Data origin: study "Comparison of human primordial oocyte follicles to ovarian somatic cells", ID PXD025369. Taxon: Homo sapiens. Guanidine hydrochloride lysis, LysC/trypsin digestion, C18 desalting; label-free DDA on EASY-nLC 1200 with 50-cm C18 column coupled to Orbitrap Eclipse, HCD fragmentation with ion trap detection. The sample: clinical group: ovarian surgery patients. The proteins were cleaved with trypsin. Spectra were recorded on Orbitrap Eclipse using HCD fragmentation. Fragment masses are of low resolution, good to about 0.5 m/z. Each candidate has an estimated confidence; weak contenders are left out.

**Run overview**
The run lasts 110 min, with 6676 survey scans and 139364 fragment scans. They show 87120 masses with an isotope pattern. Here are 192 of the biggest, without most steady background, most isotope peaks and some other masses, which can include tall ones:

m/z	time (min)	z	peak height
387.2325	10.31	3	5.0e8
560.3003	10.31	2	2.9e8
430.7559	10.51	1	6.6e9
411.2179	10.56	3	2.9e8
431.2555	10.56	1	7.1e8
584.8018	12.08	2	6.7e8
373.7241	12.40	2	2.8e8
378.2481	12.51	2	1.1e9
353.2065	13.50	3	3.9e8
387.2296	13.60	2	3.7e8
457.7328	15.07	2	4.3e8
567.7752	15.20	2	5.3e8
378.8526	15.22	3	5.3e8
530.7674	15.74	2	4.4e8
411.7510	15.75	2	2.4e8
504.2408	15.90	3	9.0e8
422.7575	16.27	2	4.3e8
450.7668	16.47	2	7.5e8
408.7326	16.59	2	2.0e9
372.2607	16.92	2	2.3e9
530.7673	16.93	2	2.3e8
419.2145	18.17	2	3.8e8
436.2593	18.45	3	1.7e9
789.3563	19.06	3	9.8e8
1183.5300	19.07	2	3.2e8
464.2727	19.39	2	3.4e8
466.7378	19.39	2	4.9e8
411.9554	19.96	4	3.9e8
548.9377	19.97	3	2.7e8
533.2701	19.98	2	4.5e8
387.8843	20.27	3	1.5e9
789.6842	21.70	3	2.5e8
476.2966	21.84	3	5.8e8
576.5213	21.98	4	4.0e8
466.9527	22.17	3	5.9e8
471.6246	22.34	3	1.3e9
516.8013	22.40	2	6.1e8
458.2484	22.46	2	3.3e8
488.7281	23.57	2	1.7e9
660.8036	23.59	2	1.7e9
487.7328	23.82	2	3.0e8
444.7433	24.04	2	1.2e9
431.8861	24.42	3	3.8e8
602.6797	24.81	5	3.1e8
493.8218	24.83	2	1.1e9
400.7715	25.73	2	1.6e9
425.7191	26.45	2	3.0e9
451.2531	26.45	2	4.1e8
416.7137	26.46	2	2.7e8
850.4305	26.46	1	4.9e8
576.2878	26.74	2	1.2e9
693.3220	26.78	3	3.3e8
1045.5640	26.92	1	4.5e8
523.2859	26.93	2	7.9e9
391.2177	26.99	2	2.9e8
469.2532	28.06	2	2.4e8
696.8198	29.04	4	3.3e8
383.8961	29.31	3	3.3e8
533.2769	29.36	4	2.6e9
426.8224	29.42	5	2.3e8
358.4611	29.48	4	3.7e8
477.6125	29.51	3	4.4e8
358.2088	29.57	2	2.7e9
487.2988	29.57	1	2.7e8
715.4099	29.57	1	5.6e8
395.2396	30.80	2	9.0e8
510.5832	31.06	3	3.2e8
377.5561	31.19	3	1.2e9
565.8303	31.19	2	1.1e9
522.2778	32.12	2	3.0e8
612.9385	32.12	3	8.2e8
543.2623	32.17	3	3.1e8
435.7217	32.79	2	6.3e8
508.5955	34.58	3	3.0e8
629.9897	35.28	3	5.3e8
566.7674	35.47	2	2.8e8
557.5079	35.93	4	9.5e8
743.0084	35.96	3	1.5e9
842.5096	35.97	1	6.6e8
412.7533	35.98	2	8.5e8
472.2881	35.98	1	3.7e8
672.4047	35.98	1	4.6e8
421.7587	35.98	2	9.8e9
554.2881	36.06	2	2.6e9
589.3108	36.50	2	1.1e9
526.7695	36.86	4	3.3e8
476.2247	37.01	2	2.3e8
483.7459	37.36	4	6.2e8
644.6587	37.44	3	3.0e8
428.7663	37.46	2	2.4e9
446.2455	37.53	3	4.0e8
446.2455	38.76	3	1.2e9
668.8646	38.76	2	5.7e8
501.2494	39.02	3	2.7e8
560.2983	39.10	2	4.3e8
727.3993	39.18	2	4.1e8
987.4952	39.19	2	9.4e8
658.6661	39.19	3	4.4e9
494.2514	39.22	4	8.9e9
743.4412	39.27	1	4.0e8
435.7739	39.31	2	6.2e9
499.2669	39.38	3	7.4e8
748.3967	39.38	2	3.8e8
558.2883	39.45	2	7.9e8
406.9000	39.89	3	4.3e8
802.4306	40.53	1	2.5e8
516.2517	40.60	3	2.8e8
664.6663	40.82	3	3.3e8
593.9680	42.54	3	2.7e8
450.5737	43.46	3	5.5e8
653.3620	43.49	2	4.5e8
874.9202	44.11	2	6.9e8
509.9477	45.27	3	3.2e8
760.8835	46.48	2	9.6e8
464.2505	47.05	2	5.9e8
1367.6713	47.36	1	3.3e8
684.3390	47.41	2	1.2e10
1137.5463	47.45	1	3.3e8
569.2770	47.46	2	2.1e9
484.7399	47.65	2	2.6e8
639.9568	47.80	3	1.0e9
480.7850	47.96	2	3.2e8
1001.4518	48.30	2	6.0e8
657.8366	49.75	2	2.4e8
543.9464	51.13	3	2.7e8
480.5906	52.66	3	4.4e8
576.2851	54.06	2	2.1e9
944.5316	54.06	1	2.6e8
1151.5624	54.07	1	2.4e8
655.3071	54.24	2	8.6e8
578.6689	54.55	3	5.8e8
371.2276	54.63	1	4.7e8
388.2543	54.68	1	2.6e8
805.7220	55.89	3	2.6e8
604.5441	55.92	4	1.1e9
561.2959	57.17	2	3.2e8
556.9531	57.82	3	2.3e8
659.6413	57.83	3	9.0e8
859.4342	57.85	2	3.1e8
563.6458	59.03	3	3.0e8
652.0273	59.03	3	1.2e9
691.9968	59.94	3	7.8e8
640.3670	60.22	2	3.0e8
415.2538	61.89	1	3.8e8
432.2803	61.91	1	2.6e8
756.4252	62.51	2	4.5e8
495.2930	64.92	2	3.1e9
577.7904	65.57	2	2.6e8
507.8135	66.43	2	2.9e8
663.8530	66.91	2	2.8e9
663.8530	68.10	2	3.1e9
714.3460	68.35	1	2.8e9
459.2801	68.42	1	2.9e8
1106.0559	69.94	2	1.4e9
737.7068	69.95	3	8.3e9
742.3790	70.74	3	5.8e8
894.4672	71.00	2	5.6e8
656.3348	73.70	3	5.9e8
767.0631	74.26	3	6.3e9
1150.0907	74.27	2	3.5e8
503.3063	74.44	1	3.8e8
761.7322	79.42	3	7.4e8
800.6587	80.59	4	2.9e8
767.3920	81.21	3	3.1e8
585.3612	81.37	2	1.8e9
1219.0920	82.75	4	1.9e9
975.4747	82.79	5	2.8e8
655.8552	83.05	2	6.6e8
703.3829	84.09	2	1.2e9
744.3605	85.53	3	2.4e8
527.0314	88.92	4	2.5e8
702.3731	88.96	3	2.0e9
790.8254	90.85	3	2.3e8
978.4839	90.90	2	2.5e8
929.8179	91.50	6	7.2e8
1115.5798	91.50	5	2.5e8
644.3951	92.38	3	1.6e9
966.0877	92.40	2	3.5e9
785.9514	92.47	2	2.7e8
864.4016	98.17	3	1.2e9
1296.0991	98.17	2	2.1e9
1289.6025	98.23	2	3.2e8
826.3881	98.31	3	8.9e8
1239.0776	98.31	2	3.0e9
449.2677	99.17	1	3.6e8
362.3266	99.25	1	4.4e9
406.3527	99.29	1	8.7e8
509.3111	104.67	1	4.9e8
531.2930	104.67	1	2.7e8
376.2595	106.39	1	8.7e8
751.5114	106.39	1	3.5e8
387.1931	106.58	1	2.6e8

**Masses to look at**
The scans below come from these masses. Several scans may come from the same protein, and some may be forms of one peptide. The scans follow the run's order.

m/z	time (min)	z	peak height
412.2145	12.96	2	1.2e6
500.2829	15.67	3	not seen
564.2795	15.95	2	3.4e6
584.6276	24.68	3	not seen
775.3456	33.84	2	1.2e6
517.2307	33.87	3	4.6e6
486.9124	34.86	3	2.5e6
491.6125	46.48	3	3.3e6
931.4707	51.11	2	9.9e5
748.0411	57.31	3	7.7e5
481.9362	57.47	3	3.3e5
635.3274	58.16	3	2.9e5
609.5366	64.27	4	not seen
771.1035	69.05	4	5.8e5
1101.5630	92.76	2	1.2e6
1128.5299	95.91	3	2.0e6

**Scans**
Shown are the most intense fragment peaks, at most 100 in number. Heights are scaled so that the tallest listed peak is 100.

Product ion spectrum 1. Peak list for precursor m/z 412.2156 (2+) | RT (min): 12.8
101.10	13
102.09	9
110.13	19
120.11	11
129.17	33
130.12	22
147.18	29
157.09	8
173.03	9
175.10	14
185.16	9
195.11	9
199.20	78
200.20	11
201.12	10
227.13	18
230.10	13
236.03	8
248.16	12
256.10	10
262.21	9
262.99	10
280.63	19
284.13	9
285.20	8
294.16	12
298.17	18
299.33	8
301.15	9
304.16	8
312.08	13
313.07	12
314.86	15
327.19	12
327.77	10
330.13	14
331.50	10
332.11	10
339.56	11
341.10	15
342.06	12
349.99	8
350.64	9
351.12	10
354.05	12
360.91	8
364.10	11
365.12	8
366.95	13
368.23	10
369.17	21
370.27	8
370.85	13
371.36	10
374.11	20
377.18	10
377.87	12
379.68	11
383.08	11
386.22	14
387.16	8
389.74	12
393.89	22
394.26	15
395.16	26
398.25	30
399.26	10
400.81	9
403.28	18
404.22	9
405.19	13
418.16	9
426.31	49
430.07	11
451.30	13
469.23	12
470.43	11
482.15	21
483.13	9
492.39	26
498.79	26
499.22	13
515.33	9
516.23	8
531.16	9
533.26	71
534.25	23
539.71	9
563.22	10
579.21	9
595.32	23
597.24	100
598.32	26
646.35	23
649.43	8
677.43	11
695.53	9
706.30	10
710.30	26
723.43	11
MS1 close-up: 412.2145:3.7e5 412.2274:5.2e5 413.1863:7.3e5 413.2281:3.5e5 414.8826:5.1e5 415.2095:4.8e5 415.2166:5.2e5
Top candidate: LIDSM[Oxidation]TK
Reliability: almost certain
Fragment annotation:
| m/z | ion |
|---|---|
| 129.17 | y1-H2O |
| 147.18 | y1 |
| 199.20 | a2 |
| 227.13 | b2 |
| 248.16 | y2 |
| 377.18 | y3-H2O |
| 395.16 | y3 |
| 403.28 | precursor-H2O 2+ |
| 482.15 | y4 |
| 483.13 | y4 M+1 |
| 597.24 | y5 |
| 598.32 | y5 M+1 |
| 710.30 | y6 |

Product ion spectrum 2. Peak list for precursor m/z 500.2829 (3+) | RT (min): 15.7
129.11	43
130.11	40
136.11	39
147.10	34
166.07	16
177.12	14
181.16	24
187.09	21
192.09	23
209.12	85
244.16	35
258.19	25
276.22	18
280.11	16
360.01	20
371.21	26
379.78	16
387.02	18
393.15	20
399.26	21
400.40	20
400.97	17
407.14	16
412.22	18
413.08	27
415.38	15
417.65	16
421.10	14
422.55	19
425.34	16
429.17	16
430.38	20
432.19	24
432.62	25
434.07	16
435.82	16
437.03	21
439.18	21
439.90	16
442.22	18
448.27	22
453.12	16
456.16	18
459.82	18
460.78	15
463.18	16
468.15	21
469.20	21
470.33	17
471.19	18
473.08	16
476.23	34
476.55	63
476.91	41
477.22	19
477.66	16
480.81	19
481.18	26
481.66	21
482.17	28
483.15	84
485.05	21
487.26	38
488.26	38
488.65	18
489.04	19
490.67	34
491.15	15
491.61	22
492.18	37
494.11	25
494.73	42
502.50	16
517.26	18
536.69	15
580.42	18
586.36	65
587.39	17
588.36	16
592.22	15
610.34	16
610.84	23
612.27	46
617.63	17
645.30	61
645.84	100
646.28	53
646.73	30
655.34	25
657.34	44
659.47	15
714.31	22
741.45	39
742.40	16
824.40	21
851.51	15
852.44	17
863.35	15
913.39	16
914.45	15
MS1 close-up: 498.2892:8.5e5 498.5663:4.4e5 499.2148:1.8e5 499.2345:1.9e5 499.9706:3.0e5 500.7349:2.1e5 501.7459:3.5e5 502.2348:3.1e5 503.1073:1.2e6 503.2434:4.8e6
Top candidate: RLAAAEETAVSPRK
Reliability: almost certain
Fragment annotation:
| m/z | ion |
|---|---|
| 129.11 | a1 or y1-H2O |
| 147.10 | y1 |
| 244.16 | y4 2+ |
| 379.78 | y7 2+ |
| 412.22 | b4 |
| 483.15 | b5 |
| 487.26 | y4 |
| 586.36 | y5 |
| 587.39 | y5 M+1 |
| 612.27 | b6 |
| 657.34 | y6 |
| 741.45 | b7 |
| 742.40 | b7 M+1 |
| 913.39 | b9 |

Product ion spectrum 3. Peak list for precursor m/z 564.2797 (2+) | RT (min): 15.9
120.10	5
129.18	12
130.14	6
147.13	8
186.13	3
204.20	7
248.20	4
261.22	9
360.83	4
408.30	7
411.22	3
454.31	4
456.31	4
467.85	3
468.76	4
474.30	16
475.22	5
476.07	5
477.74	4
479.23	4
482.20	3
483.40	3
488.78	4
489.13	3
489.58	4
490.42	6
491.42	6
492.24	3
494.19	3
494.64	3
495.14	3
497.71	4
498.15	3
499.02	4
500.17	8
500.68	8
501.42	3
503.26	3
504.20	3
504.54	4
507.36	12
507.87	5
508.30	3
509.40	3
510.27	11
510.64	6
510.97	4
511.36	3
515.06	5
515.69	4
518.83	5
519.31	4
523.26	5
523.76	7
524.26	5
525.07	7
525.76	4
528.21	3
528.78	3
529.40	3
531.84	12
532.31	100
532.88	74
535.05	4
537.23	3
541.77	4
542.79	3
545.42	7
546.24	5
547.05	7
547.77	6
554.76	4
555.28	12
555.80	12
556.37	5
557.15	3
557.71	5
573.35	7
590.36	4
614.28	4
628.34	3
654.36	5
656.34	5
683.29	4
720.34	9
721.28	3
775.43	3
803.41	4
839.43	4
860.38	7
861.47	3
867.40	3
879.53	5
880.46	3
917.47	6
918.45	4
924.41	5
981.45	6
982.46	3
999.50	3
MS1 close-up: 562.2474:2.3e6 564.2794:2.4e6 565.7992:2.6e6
Top candidate: RTTDVM[Oxidation]FGGK
Reliability: almost certain
Fragment annotation:
| m/z | ion |
|---|---|
| 120.10 | imm. F |
| 129.18 | a1 or y1-H2O |
| 147.13 | y1 |
| 186.13 | y2-H2O |
| 204.20 | y2 |
| 261.22 | y3 |
| 408.30 | y4 |
| 456.31 | b4-H2O |
| 474.30 | b4 |
| 475.22 | b4 M+1 |
| 573.35 | b5 |
| 654.36 | y6 |
| 720.34 | b6 |
| 721.28 | b6 M+1 |
| 867.40 | b7 |
| 924.41 | b8 |
| 981.45 | b9 |
| 982.46 | b9 M+1 |

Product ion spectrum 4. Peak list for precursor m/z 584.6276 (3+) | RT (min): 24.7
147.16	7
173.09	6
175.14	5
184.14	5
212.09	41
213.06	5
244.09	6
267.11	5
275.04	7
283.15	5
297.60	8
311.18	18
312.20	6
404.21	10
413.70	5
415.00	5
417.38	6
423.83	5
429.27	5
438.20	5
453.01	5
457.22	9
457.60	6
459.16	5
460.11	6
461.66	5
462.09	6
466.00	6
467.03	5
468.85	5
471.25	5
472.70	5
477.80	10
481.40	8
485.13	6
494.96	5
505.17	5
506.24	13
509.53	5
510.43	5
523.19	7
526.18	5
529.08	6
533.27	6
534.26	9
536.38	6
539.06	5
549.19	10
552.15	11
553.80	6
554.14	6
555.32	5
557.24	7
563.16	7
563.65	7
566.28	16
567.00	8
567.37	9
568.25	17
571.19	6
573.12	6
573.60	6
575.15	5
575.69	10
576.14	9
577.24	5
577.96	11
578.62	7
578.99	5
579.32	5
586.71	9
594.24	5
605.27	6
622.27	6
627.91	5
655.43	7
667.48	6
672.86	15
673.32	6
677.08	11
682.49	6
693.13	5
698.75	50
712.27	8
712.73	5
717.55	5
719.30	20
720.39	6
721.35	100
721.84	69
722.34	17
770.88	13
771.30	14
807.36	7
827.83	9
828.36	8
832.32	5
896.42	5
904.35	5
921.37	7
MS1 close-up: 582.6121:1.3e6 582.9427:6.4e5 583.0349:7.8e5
Top candidate: PNVPTASTAPPADSRDR
Reliability: almost certain
Fragment annotation:
| m/z | ion |
|---|---|
| 175.14 | y1 |
| 184.14 | a2 |
| 212.09 | b2 |
| 311.18 | b3 |
| 457.22 | y8 2+ |
| 533.27 | y4 |
| 534.26 | y10-H2O 2+ |
| 577.96 | y11-H2O 2+ |
| 586.71 | y11 2+ |
| 667.48 | b7 |
| 672.86 | y13 2+ |
| 719.30 | y6 |
| 720.39 | y6 M+1 |
| 721.35 | y14 2+ |
| 771.30 | y15 2+ |
| 827.83 | y16 2+ |

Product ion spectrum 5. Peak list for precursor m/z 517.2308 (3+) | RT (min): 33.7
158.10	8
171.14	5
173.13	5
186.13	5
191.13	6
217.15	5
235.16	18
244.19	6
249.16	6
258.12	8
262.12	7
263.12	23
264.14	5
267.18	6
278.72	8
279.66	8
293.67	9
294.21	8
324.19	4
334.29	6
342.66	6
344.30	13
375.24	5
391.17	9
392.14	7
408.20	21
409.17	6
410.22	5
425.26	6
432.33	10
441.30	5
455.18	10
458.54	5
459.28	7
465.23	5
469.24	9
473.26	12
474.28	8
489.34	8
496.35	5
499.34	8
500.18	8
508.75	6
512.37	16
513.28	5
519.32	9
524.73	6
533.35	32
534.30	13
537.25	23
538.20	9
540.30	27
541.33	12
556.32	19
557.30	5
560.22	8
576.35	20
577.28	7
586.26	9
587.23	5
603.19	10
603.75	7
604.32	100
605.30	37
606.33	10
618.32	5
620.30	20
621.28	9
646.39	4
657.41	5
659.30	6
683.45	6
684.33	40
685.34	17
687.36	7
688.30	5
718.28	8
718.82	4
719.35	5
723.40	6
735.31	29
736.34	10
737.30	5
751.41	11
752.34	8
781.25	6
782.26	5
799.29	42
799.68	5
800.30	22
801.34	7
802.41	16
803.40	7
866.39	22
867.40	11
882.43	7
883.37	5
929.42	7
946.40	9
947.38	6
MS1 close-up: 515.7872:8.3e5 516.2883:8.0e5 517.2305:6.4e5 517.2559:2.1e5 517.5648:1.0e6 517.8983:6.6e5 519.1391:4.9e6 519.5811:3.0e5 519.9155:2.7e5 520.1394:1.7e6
Top candidate: RM[Oxidation]AGTAFDFENM[Oxidation]K
Reliability: almost certain
Fragment annotation:
| m/z | ion |
|---|---|
| 293.67 | b6-H2O 2+ |
| 294.21 | y2 |
| 375.24 | b3 |
| 391.17 | y3-NH3 or y6-H2O 2+ |
| 408.20 | y3 |
| 409.17 | y3 M+1 |
| 432.33 | b4 |
| 533.35 | b5 |
| 534.30 | b5 M+1 |
| 537.25 | y4 |
| 538.20 | y4 M+1 |
| 586.26 | b6-H2O |
| 604.32 | b6 |
| 605.30 | b6 M+1 |
| 684.33 | y5 |
| 685.34 | y5 M+1 |
| 751.41 | b7 |
| 799.29 | y6 |
| 866.39 | b8 |
| 867.40 | b8 M+1 |
| 946.40 | y7 |
| 947.38 | y7 M+1 |

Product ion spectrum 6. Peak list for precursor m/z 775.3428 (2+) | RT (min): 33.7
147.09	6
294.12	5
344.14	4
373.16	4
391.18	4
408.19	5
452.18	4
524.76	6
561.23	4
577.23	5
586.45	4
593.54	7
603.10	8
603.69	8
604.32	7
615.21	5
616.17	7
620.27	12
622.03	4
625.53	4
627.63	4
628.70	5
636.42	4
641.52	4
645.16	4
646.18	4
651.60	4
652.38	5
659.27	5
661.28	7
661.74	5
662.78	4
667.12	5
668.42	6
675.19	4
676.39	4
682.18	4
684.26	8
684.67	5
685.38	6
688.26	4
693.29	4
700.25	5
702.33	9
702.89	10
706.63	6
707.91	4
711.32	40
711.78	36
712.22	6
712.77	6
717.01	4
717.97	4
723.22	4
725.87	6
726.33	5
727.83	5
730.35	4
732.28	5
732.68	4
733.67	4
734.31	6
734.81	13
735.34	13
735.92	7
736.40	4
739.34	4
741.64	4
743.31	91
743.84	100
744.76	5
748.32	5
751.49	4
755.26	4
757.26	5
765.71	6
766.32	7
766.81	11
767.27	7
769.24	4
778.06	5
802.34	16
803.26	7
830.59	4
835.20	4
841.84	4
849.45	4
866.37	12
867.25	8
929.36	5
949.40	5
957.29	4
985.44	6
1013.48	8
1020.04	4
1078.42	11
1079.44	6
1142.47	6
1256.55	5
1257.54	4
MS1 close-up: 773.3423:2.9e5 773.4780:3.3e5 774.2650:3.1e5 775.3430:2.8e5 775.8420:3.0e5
Same neutral mass as scan 5, in a different charge state and at about the same time. Recurring here: that scan's b7, b8, y2, y3 and y5.
Top candidate: RM[Oxidation]AGTAFDFENM[Oxidation]K
Reliability: highly likely
Fragment annotation:
| m/z | ion |
|---|---|
| 147.09 | y1 |
| 294.12 | y2 |
| 408.19 | y3 |
| 620.27 | b11-NH3 2+ or b11-H2O 2+ |
| 684.26 | y5 |
| 702.33 | b12 2+ |
| 734.31 | b7-NH3 |
| 751.49 | b7 |
| 849.45 | b8-NH3 |
| 866.37 | b8 |
| 867.25 | b8 M+1 |
| 929.36 | y7-NH3 |
| 1013.48 | b9 |
| 1142.47 | b10 |
| 1256.55 | b11 |
| 1257.54 | b11 M+1 |

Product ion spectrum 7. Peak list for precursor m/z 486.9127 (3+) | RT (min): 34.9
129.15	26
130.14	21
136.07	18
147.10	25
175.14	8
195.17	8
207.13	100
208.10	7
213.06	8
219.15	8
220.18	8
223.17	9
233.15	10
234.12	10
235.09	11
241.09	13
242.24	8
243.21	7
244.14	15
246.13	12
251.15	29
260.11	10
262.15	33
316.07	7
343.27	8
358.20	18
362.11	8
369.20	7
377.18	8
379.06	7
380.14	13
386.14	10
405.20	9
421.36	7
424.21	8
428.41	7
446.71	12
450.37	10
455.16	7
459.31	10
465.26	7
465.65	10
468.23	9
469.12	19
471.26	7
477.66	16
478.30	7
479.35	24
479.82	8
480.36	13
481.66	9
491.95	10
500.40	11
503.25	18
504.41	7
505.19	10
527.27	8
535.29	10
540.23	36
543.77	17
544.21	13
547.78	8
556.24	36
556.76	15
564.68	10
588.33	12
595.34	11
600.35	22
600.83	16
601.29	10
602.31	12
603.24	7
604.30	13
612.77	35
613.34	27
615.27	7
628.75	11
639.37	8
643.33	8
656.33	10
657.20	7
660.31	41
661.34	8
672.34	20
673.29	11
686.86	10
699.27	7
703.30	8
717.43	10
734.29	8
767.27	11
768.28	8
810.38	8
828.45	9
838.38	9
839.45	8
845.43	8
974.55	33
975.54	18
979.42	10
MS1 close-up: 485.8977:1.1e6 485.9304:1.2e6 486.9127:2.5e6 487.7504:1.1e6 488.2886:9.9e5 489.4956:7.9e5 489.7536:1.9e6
Top candidate: SFLHEQEENVVK
Reliability: almost certain
Fragment annotation:
| m/z | ion |
|---|---|
| 129.15 | y1-H2O |
| 147.10 | y1 |
| 207.13 | a2 |
| 235.09 | b2 |
| 246.13 | y2 |
| 459.31 | y4 |
| 556.24 | y9 2+ |
| 588.33 | y5 |
| 612.77 | y10 2+ |
| 717.43 | y6 |
| 845.43 | y7 |
| 974.55 | y8 |
| 975.54 | y8 M+1 |

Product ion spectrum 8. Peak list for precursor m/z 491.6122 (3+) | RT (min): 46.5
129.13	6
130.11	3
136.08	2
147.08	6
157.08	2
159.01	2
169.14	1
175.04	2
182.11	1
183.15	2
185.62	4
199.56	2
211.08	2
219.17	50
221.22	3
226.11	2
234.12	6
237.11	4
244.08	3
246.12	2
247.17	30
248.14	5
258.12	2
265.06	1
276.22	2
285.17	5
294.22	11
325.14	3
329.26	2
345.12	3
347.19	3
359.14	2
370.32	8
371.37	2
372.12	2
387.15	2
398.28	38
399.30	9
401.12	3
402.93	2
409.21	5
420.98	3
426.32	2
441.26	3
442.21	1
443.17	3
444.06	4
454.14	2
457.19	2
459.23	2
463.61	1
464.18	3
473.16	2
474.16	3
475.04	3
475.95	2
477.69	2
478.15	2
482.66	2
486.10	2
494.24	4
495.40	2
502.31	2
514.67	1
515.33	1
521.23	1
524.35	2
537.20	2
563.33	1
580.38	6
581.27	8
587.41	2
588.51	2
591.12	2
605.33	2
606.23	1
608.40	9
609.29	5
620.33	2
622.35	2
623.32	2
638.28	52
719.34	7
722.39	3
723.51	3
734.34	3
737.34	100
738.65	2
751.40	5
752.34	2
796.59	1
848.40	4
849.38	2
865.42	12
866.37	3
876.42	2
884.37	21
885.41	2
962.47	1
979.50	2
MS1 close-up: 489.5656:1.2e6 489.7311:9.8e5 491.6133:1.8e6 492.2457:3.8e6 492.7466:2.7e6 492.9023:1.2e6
Top candidate: RQIPLNEQFLSK
Reliability: almost certain
Fragment annotation:
| m/z | ion |
|---|---|
| 147.08 | y1 |
| 234.12 | y2 |
| 285.17 | b2 |
| 347.19 | y3 |
| 370.32 | a3 |
| 398.28 | b3 |
| 399.30 | b3 M+1 |
| 426.32 | b7 2+ |
| 494.24 | y4 |
| 495.40 | y4 M+1 |
| 605.33 | y5-NH3 |
| 608.40 | b5 |
| 620.33 | b10 2+ |
| 622.35 | y5 |
| 722.39 | b6 |
| 751.40 | y6 |
| 752.34 | y6 M+1 |
| 865.42 | y7 |
| 866.37 | y7 M+1 |

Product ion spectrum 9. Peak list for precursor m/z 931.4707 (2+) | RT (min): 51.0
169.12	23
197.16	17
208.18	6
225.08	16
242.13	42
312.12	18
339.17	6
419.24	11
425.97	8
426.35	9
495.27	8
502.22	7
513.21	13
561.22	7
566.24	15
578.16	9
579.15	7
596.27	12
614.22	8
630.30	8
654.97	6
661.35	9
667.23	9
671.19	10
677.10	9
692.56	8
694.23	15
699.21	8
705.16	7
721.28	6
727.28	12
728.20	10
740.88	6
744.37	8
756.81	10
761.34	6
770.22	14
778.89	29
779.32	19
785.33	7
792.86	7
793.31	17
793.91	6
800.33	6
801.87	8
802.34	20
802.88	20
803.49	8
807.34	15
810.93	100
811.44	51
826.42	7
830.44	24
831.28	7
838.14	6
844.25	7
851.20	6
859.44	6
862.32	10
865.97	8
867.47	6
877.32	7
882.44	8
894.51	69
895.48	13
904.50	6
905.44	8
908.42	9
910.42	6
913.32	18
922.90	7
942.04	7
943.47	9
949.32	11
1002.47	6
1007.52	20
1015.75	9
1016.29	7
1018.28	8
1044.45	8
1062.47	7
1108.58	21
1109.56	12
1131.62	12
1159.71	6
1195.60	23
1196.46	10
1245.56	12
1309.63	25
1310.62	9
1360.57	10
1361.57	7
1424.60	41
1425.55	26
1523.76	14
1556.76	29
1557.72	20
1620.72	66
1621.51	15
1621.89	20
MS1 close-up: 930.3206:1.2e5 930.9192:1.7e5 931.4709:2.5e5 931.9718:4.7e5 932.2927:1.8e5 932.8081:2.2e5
Top candidate: LQPVDNSTISLQM[Oxidation]GTNK
Reliability: almost certain
Fragment annotation:
| m/z | ion |
|---|---|
| 225.08 | b2-NH3 |
| 242.13 | b2 |
| 339.17 | b3 |
| 419.24 | y4 |
| 495.27 | y9-H2O 2+ |
| 566.24 | y5 |
| 667.23 | b6 |
| 694.23 | y6 |
| 807.34 | y7 |
| 810.93 | y15 2+ |
| 865.97 | y16-H2O 2+ |
| 877.32 | y8-NH3 |
| 894.51 | y8 |
| 895.48 | y8 M+1 |
| 1007.52 | y9 |
| 1108.58 | y10 |
| 1109.56 | y10 M+1 |
| 1195.60 | y11 |
| 1196.46 | y11 M+1 |
| 1309.63 | y12 |
| 1310.62 | y12 M+1 |
| 1424.60 | y13 |
| 1425.55 | y13 M+1 |
| 1523.76 | y14 |
| 1620.72 | y15 |

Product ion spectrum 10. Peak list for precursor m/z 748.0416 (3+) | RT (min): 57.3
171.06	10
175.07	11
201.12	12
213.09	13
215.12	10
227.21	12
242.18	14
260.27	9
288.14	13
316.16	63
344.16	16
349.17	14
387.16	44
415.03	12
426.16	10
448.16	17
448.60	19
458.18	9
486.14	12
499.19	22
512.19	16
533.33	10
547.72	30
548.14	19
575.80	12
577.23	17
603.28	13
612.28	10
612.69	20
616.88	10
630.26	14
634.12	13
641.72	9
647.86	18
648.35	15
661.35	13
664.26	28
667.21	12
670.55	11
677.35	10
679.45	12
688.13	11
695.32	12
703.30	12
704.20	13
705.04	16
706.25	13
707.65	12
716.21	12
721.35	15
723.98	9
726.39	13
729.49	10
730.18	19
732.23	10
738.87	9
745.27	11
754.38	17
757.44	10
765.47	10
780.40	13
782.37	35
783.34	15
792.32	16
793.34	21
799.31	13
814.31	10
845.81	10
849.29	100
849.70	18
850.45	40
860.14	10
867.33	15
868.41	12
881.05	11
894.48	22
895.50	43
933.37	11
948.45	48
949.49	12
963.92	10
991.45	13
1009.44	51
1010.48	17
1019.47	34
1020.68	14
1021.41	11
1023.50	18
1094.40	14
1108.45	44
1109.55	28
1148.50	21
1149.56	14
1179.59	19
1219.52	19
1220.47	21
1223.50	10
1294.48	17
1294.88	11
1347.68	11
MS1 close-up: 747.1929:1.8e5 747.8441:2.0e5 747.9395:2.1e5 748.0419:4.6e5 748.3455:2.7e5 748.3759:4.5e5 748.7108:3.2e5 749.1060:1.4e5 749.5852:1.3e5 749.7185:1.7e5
Top candidate: SRTPGPWLQAEAVGQSSDDIK
Reliability: almost certain
Fragment annotation:
| m/z | ion |
|---|---|
| 242.18 | y2-H2O |
| 260.27 | y2 |
| 448.16 | b8 2+ |
| 499.19 | b5 |
| 512.19 | b9 2+ |
| 547.72 | b10 2+ |
| 577.23 | y5 |
| 612.28 | b11 2+ |
| 647.86 | b12 2+ |
| 664.26 | y6 |
| 754.38 | a7 |
| 782.37 | b7 |
| 783.34 | b7 M+1 |
| 792.32 | y7 |
| 849.29 | y8 |
| 895.50 | b8 |
| 948.45 | y9 |
| 1019.47 | y10 |
| 1023.50 | b9 |
| 1148.50 | y11 |
| 1149.56 | y11 M+1 |
| 1219.52 | y12 |
| 1223.50 | b11 |
| 1347.68 | y13 |

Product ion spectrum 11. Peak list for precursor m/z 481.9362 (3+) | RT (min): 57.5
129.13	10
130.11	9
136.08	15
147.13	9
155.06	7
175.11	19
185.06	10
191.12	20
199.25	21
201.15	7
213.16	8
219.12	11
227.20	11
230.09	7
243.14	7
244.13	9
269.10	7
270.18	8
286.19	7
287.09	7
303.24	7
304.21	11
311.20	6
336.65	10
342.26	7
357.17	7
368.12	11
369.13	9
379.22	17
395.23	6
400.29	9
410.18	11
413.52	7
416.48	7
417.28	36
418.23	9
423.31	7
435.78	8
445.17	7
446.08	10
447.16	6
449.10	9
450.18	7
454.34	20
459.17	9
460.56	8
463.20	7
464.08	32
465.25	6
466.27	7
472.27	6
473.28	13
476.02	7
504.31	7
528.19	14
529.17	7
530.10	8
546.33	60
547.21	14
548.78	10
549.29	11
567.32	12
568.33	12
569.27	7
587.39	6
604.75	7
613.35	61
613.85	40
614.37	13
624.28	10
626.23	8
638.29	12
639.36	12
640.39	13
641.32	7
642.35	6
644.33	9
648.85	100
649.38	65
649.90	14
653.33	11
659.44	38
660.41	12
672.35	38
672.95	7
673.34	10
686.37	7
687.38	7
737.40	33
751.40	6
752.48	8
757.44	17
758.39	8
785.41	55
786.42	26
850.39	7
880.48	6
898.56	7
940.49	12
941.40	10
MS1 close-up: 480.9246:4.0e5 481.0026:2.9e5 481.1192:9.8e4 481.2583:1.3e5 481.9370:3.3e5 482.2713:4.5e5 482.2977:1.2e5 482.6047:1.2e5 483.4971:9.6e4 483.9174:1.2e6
Top candidate: FAERPALLELER
Reliability: almost certain
Fragment annotation:
| m/z | ion |
|---|---|
| 175.11 | y1 |
| 191.12 | a2 |
| 201.15 | b2-H2O |
| 219.12 | b2 |
| 286.19 | y2-H2O |
| 304.21 | y2 |
| 336.65 | b6 2+ |
| 417.28 | y3 |
| 418.23 | y3 M+1 |
| 504.31 | b4 |
| 546.33 | y4 |
| 547.21 | y4 M+1 |
| 548.78 | y9 2+ |
| 613.35 | y10 2+ |
| 648.85 | y11 2+ |
| 659.44 | y5 |
| 660.41 | y5 M+1 |
| 672.35 | b6 |
| 785.41 | b7 |
| 786.42 | b7 M+1 |
| 880.48 | b8-H2O |
| 898.56 | b8 |
| 940.49 | y8 |

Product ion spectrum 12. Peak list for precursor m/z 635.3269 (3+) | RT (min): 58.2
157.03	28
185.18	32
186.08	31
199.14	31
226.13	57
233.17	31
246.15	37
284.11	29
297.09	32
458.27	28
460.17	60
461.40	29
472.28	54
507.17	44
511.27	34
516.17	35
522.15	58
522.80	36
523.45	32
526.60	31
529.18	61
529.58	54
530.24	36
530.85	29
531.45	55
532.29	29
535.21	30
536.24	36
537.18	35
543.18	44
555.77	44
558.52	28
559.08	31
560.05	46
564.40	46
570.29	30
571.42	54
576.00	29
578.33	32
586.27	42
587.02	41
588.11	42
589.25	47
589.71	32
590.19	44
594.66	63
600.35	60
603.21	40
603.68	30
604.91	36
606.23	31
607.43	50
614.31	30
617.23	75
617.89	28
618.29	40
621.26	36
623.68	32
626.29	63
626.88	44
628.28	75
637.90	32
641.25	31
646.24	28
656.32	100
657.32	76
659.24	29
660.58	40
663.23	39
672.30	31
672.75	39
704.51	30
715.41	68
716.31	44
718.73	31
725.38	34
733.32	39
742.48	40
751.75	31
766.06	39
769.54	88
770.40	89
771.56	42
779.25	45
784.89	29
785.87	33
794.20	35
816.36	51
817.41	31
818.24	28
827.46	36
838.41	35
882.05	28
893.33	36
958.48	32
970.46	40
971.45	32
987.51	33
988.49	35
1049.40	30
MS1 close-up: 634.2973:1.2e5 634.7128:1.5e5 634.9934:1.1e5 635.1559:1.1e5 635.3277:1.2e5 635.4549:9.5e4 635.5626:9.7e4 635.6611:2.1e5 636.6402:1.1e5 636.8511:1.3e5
Top candidate: YPQAPVIM[Oxidation]GNTSVGPEVK as its M+1 isotope
Reliability: highly likely
Alternative assignments: YPQAP[Oxidation]VIMGNTSVGPEVK as its M+1 isotope (less likely)
Same sequence; the site is what is uncertain.
Fragment annotation, taking the likeliest candidate:
| m/z | ion |
|---|---|
| 233.17 | a2 |
| 246.15 | y2 |
| 460.17 | b4 |
| 472.28 | y4 |
| 529.18 | y5 |
| 628.28 | y6 |
| 656.32 | b6 |
| 715.41 | y7 |
| 769.54 | b7 |
| 816.36 | y8 |
| 817.41 | y8 M+1 |
| 987.51 | y10 |

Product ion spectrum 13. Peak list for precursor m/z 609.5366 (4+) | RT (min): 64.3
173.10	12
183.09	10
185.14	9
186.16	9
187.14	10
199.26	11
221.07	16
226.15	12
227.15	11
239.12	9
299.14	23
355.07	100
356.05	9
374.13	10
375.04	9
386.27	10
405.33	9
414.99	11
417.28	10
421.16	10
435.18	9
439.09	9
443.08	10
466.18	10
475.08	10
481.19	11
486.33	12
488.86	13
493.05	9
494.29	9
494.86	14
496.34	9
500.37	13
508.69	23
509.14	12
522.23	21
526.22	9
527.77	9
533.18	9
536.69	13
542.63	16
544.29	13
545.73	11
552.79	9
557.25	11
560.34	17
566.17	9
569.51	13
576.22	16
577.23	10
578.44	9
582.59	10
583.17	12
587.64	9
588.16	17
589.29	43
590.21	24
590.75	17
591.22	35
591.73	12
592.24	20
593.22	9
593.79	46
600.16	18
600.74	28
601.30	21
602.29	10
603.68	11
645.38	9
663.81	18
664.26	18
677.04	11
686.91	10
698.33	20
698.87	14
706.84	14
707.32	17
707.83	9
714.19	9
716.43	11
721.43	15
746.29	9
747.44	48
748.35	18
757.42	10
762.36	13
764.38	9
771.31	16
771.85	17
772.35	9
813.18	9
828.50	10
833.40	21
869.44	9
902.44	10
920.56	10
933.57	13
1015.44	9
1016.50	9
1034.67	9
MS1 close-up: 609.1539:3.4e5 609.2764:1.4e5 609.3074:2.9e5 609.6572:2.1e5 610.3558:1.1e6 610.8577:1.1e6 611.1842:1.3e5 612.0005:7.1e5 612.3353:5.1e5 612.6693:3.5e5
Top candidate: FNRDQAHFYFSQM[Oxidation]PQIFDK
Reliability: almost certain
Fragment annotation:
| m/z | ion |
|---|---|
| 522.23 | y4 |
| 533.18 | b4 |
| 663.81 | b10 2+ |
| 707.32 | b11 2+ |
| 747.44 | y6 |
| 748.35 | y6 M+1 |
| 771.31 | b12 2+ |
| 869.44 | b7 |
| 1016.50 | b8 |

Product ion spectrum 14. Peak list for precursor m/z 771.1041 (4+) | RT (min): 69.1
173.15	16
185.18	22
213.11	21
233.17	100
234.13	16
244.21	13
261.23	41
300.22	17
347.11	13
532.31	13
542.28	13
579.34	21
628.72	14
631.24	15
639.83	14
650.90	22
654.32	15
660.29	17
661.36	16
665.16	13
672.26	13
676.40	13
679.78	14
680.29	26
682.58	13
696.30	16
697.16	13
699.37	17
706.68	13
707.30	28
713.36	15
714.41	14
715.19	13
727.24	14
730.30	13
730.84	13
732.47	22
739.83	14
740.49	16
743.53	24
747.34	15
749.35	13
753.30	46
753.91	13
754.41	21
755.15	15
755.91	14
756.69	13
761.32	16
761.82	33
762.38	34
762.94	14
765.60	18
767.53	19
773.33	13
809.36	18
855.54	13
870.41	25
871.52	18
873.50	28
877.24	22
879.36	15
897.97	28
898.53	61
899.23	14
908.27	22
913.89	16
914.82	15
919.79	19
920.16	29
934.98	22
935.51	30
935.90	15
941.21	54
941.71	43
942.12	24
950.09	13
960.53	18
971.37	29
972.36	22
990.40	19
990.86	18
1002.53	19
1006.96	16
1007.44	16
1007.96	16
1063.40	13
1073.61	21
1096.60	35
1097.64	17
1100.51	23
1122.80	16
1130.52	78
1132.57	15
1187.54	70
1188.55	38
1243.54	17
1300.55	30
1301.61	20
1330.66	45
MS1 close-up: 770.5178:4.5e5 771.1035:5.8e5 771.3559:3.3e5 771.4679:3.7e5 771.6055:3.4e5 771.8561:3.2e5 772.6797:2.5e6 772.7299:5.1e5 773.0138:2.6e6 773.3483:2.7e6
Top candidate: LFEGENEHLSSM[Oxidation]NNYLSETYQEFRK
Reliability: almost certain
Fragment annotation:
| m/z | ion |
|---|---|
| 233.17 | a2 |
| 261.23 | b2 |
| 579.34 | y4 |
| 672.26 | b6-H2O |
| 696.30 | b12 2+ |
| 707.30 | y5 |
| 732.47 | y11 2+ |
| 753.30 | b13 2+ |
| 870.41 | y6 |
| 871.52 | y6 M+1 |
| 920.16 | y14 2+ |
| 941.21 | y23 3+ |
| 971.37 | y7 |
| 972.36 | y7 M+1 |
| 1006.96 | y16 2+ |
| 1063.40 | y17 2+ |
| 1100.51 | y8 |
| 1187.54 | y9 |
| 1188.55 | y9 M+1 |
| 1243.54 | b11 |
| 1300.55 | y10 |
| 1301.61 | y10 M+1 |

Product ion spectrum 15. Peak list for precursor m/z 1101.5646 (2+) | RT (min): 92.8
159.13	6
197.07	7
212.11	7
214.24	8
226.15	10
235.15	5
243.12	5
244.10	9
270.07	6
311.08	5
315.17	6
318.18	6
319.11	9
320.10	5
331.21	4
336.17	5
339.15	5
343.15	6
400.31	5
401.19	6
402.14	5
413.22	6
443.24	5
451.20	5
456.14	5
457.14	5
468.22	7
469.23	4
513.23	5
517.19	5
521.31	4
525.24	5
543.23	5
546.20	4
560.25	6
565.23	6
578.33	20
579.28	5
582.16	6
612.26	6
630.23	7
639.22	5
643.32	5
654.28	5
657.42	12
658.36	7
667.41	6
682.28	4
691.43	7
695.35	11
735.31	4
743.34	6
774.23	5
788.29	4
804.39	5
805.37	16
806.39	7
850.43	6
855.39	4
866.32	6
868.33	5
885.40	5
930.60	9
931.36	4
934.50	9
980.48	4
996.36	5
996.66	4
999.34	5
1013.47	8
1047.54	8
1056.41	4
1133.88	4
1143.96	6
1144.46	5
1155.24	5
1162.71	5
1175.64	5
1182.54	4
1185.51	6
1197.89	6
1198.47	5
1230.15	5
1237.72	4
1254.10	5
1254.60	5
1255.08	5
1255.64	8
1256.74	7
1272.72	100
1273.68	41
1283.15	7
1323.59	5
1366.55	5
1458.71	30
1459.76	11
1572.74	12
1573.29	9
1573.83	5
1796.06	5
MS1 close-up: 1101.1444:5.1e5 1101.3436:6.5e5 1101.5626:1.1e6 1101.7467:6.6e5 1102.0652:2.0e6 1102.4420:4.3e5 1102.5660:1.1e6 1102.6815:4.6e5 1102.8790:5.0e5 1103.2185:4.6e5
Top candidate: VNESSLNWPQLENIGNFIK
Reliability: almost certain
Fragment annotation:
| m/z | ion |
|---|---|
| 159.13 | imm. W |
| 197.07 | b2-NH3 |
| 214.24 | b2 |
| 243.12 | y2-NH3 |
| 315.17 | a3 |
| 343.15 | b3 |
| 413.22 | b4-NH3 |
| 517.19 | b5 |
| 521.31 | y4 |
| 560.25 | y5-H2O |
| 578.33 | y5 |
| 579.28 | y5 M+1 |
| 612.26 | b6-H2O |
| 630.23 | b6 |
| 691.43 | y6 |
| 805.37 | y7 |
| 806.39 | y7 M+1 |
| 930.60 | b8 or y16 2+ |
| 934.50 | y8 |
| 1047.54 | y9 |
| 1175.64 | y10 |
| 1254.60 | y11-H2O |
| 1255.64 | y11-NH3 |
| 1256.74 | y11-NH3 M+1 |
| 1272.72 | y11 |
| 1273.68 | y11 M+1 |
| 1458.71 | y12 |
| 1459.76 | y12 M+1 |
| 1572.74 | y13 |
| 1796.06 | b16 |

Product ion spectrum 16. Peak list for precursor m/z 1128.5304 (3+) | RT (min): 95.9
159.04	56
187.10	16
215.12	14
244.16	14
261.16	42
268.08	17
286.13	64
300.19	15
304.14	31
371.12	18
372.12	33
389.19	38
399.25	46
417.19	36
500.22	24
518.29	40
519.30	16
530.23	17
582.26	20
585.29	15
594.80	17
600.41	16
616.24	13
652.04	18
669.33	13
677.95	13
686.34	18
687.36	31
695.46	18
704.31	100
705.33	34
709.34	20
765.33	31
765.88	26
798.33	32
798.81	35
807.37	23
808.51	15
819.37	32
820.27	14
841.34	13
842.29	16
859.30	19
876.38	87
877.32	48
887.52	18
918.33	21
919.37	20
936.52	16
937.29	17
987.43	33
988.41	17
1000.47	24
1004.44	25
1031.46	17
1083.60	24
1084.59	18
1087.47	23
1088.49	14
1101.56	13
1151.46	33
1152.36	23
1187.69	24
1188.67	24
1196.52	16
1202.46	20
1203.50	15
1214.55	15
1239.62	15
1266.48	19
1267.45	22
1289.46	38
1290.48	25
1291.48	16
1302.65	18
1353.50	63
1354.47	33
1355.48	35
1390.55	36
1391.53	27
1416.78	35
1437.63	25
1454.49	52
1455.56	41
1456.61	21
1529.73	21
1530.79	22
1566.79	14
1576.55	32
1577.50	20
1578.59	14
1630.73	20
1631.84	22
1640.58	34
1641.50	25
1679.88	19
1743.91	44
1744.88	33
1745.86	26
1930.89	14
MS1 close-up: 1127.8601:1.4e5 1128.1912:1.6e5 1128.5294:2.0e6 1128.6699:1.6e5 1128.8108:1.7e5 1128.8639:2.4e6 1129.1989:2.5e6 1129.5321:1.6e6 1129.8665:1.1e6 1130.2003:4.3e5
Top candidate: DSTLIM[Oxidation]QLLRDNLTLWTSDM[Oxidation]QGDGEEQNK
Reliability: almost certain
Fragment annotation:
| m/z | ion |
|---|---|
| 159.04 | imm. W |
| 244.16 | y2-NH3 |
| 261.16 | y2 |
| 286.13 | b3-H2O |
| 304.14 | b3 |
| 371.12 | y3-H2O |
| 389.19 | y3 |
| 417.19 | b4 |
| 500.22 | y4-H2O |
| 518.29 | y4 |
| 519.30 | y4 M+1 |
| 530.23 | b5 |
| 594.80 | b10 2+ |
| 652.04 | b11 2+ |
| 686.34 | y6-H2O |
| 704.31 | y6 |
| 705.33 | y6 M+1 |
| 709.34 | b12 2+ |
| 765.33 | b13 2+ |
| 807.37 | b14-NH3 2+ or b14-H2O 2+ |
| 819.37 | y7 |
| 820.27 | y7 M+1 |
| 859.30 | y8-NH3 |
| 876.38 | y8 |
| 918.33 | b8 |
| 987.43 | y9-NH3 |
| 988.41 | y9-NH3 M+1 |
| 1004.44 | y9 |
| 1031.46 | b9 |
| 1151.46 | y10 |
| 1152.36 | y10 M+1 |
| 1187.69 | b10 |
| 1266.48 | y11 |
| 1302.65 | b11 |
| 1353.50 | y12 |
| 1354.47 | y12 M+1 |
| 1416.78 | b12 |
| 1454.49 | y13 |
| 1455.56 | y13 M+1 |
| 1529.73 | b13 |
| 1530.79 | b13 M+1 |
| 1630.73 | b14 |
| 1631.84 | b14 M+1 |
| 1640.58 | y14 |
| 1641.50 | y14 M+1 |
| 1743.91 | b15 |
| 1744.88 | b15 M+1 |

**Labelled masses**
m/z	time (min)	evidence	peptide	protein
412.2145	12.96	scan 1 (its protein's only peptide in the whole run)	LIDSM[Oxidation]TK	EBF3 (or a close relative) (rests on one peptide)
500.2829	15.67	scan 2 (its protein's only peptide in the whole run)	RLAAAEETAVSPRK	PAXX (rests on one peptide)
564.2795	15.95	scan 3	RTTDVM[Oxidation]FGGK	AHCYL1
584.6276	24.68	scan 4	PNVPTASTAPPADSRDR	PPP1R12C
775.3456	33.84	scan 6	RM[Oxidation]AGTAFDFENM[Oxidation]K	GDI1
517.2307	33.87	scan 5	RM[Oxidation]AGTAFDFENM[Oxidation]K	GDI1
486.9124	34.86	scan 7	SFLHEQEENVVK	IQGAP2
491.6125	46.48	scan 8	RQIPLNEQFLSK	AOX1
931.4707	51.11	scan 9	LQPVDNSTISLQM[Oxidation]GTNK	CNN3
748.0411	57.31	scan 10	SRTPGPWLQAEAVGQSSDDIK	WIPF3
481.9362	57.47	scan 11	FAERPALLELER	PPP1R12C
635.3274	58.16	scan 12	YPQAPVIM[Oxidation]GNTSVGPEVK as its M+1 isotope (site uncertain)	AOX1
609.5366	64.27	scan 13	FNRDQAHFYFSQM[Oxidation]PQIFDK	TRIP10
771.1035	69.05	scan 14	LFEGENEHLSSM[Oxidation]NNYLSETYQEFRK	IQGAP2
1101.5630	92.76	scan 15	VNESSLNWPQLENIGNFIK	CNN3
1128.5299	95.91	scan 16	DSTLIM[Oxidation]QLLRDNLTLWTSDM[Oxidation]QGDGEEQNK	YWHAE

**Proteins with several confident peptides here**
- Scans 4 and 11: 2 peptides of Protein phosphatase 1 regulatory subunit 12C (PPP1R12C, Q9BZL4). These scans cover residues 513-529 and 725-736 of its 782 residues.
- Scans 7 and 14: 2 peptides of Ras GTPase-activating-like protein IQGAP2 (IQGAP2, Q13576). These scans cover residues 685-696 and 1153-1177 of its 1575 residues.
- Scans 8 and 12: 2 peptides of Aldehyde oxidase (AOX1, Q06278). These scans cover residues 259-276 and 388-399 of its 1338 residues.
- Scans 9 and 15: 2 peptides of Calponin-3 (CNN3, Q15417). These scans cover residues 73-91 and 235-251 of its 329 residues.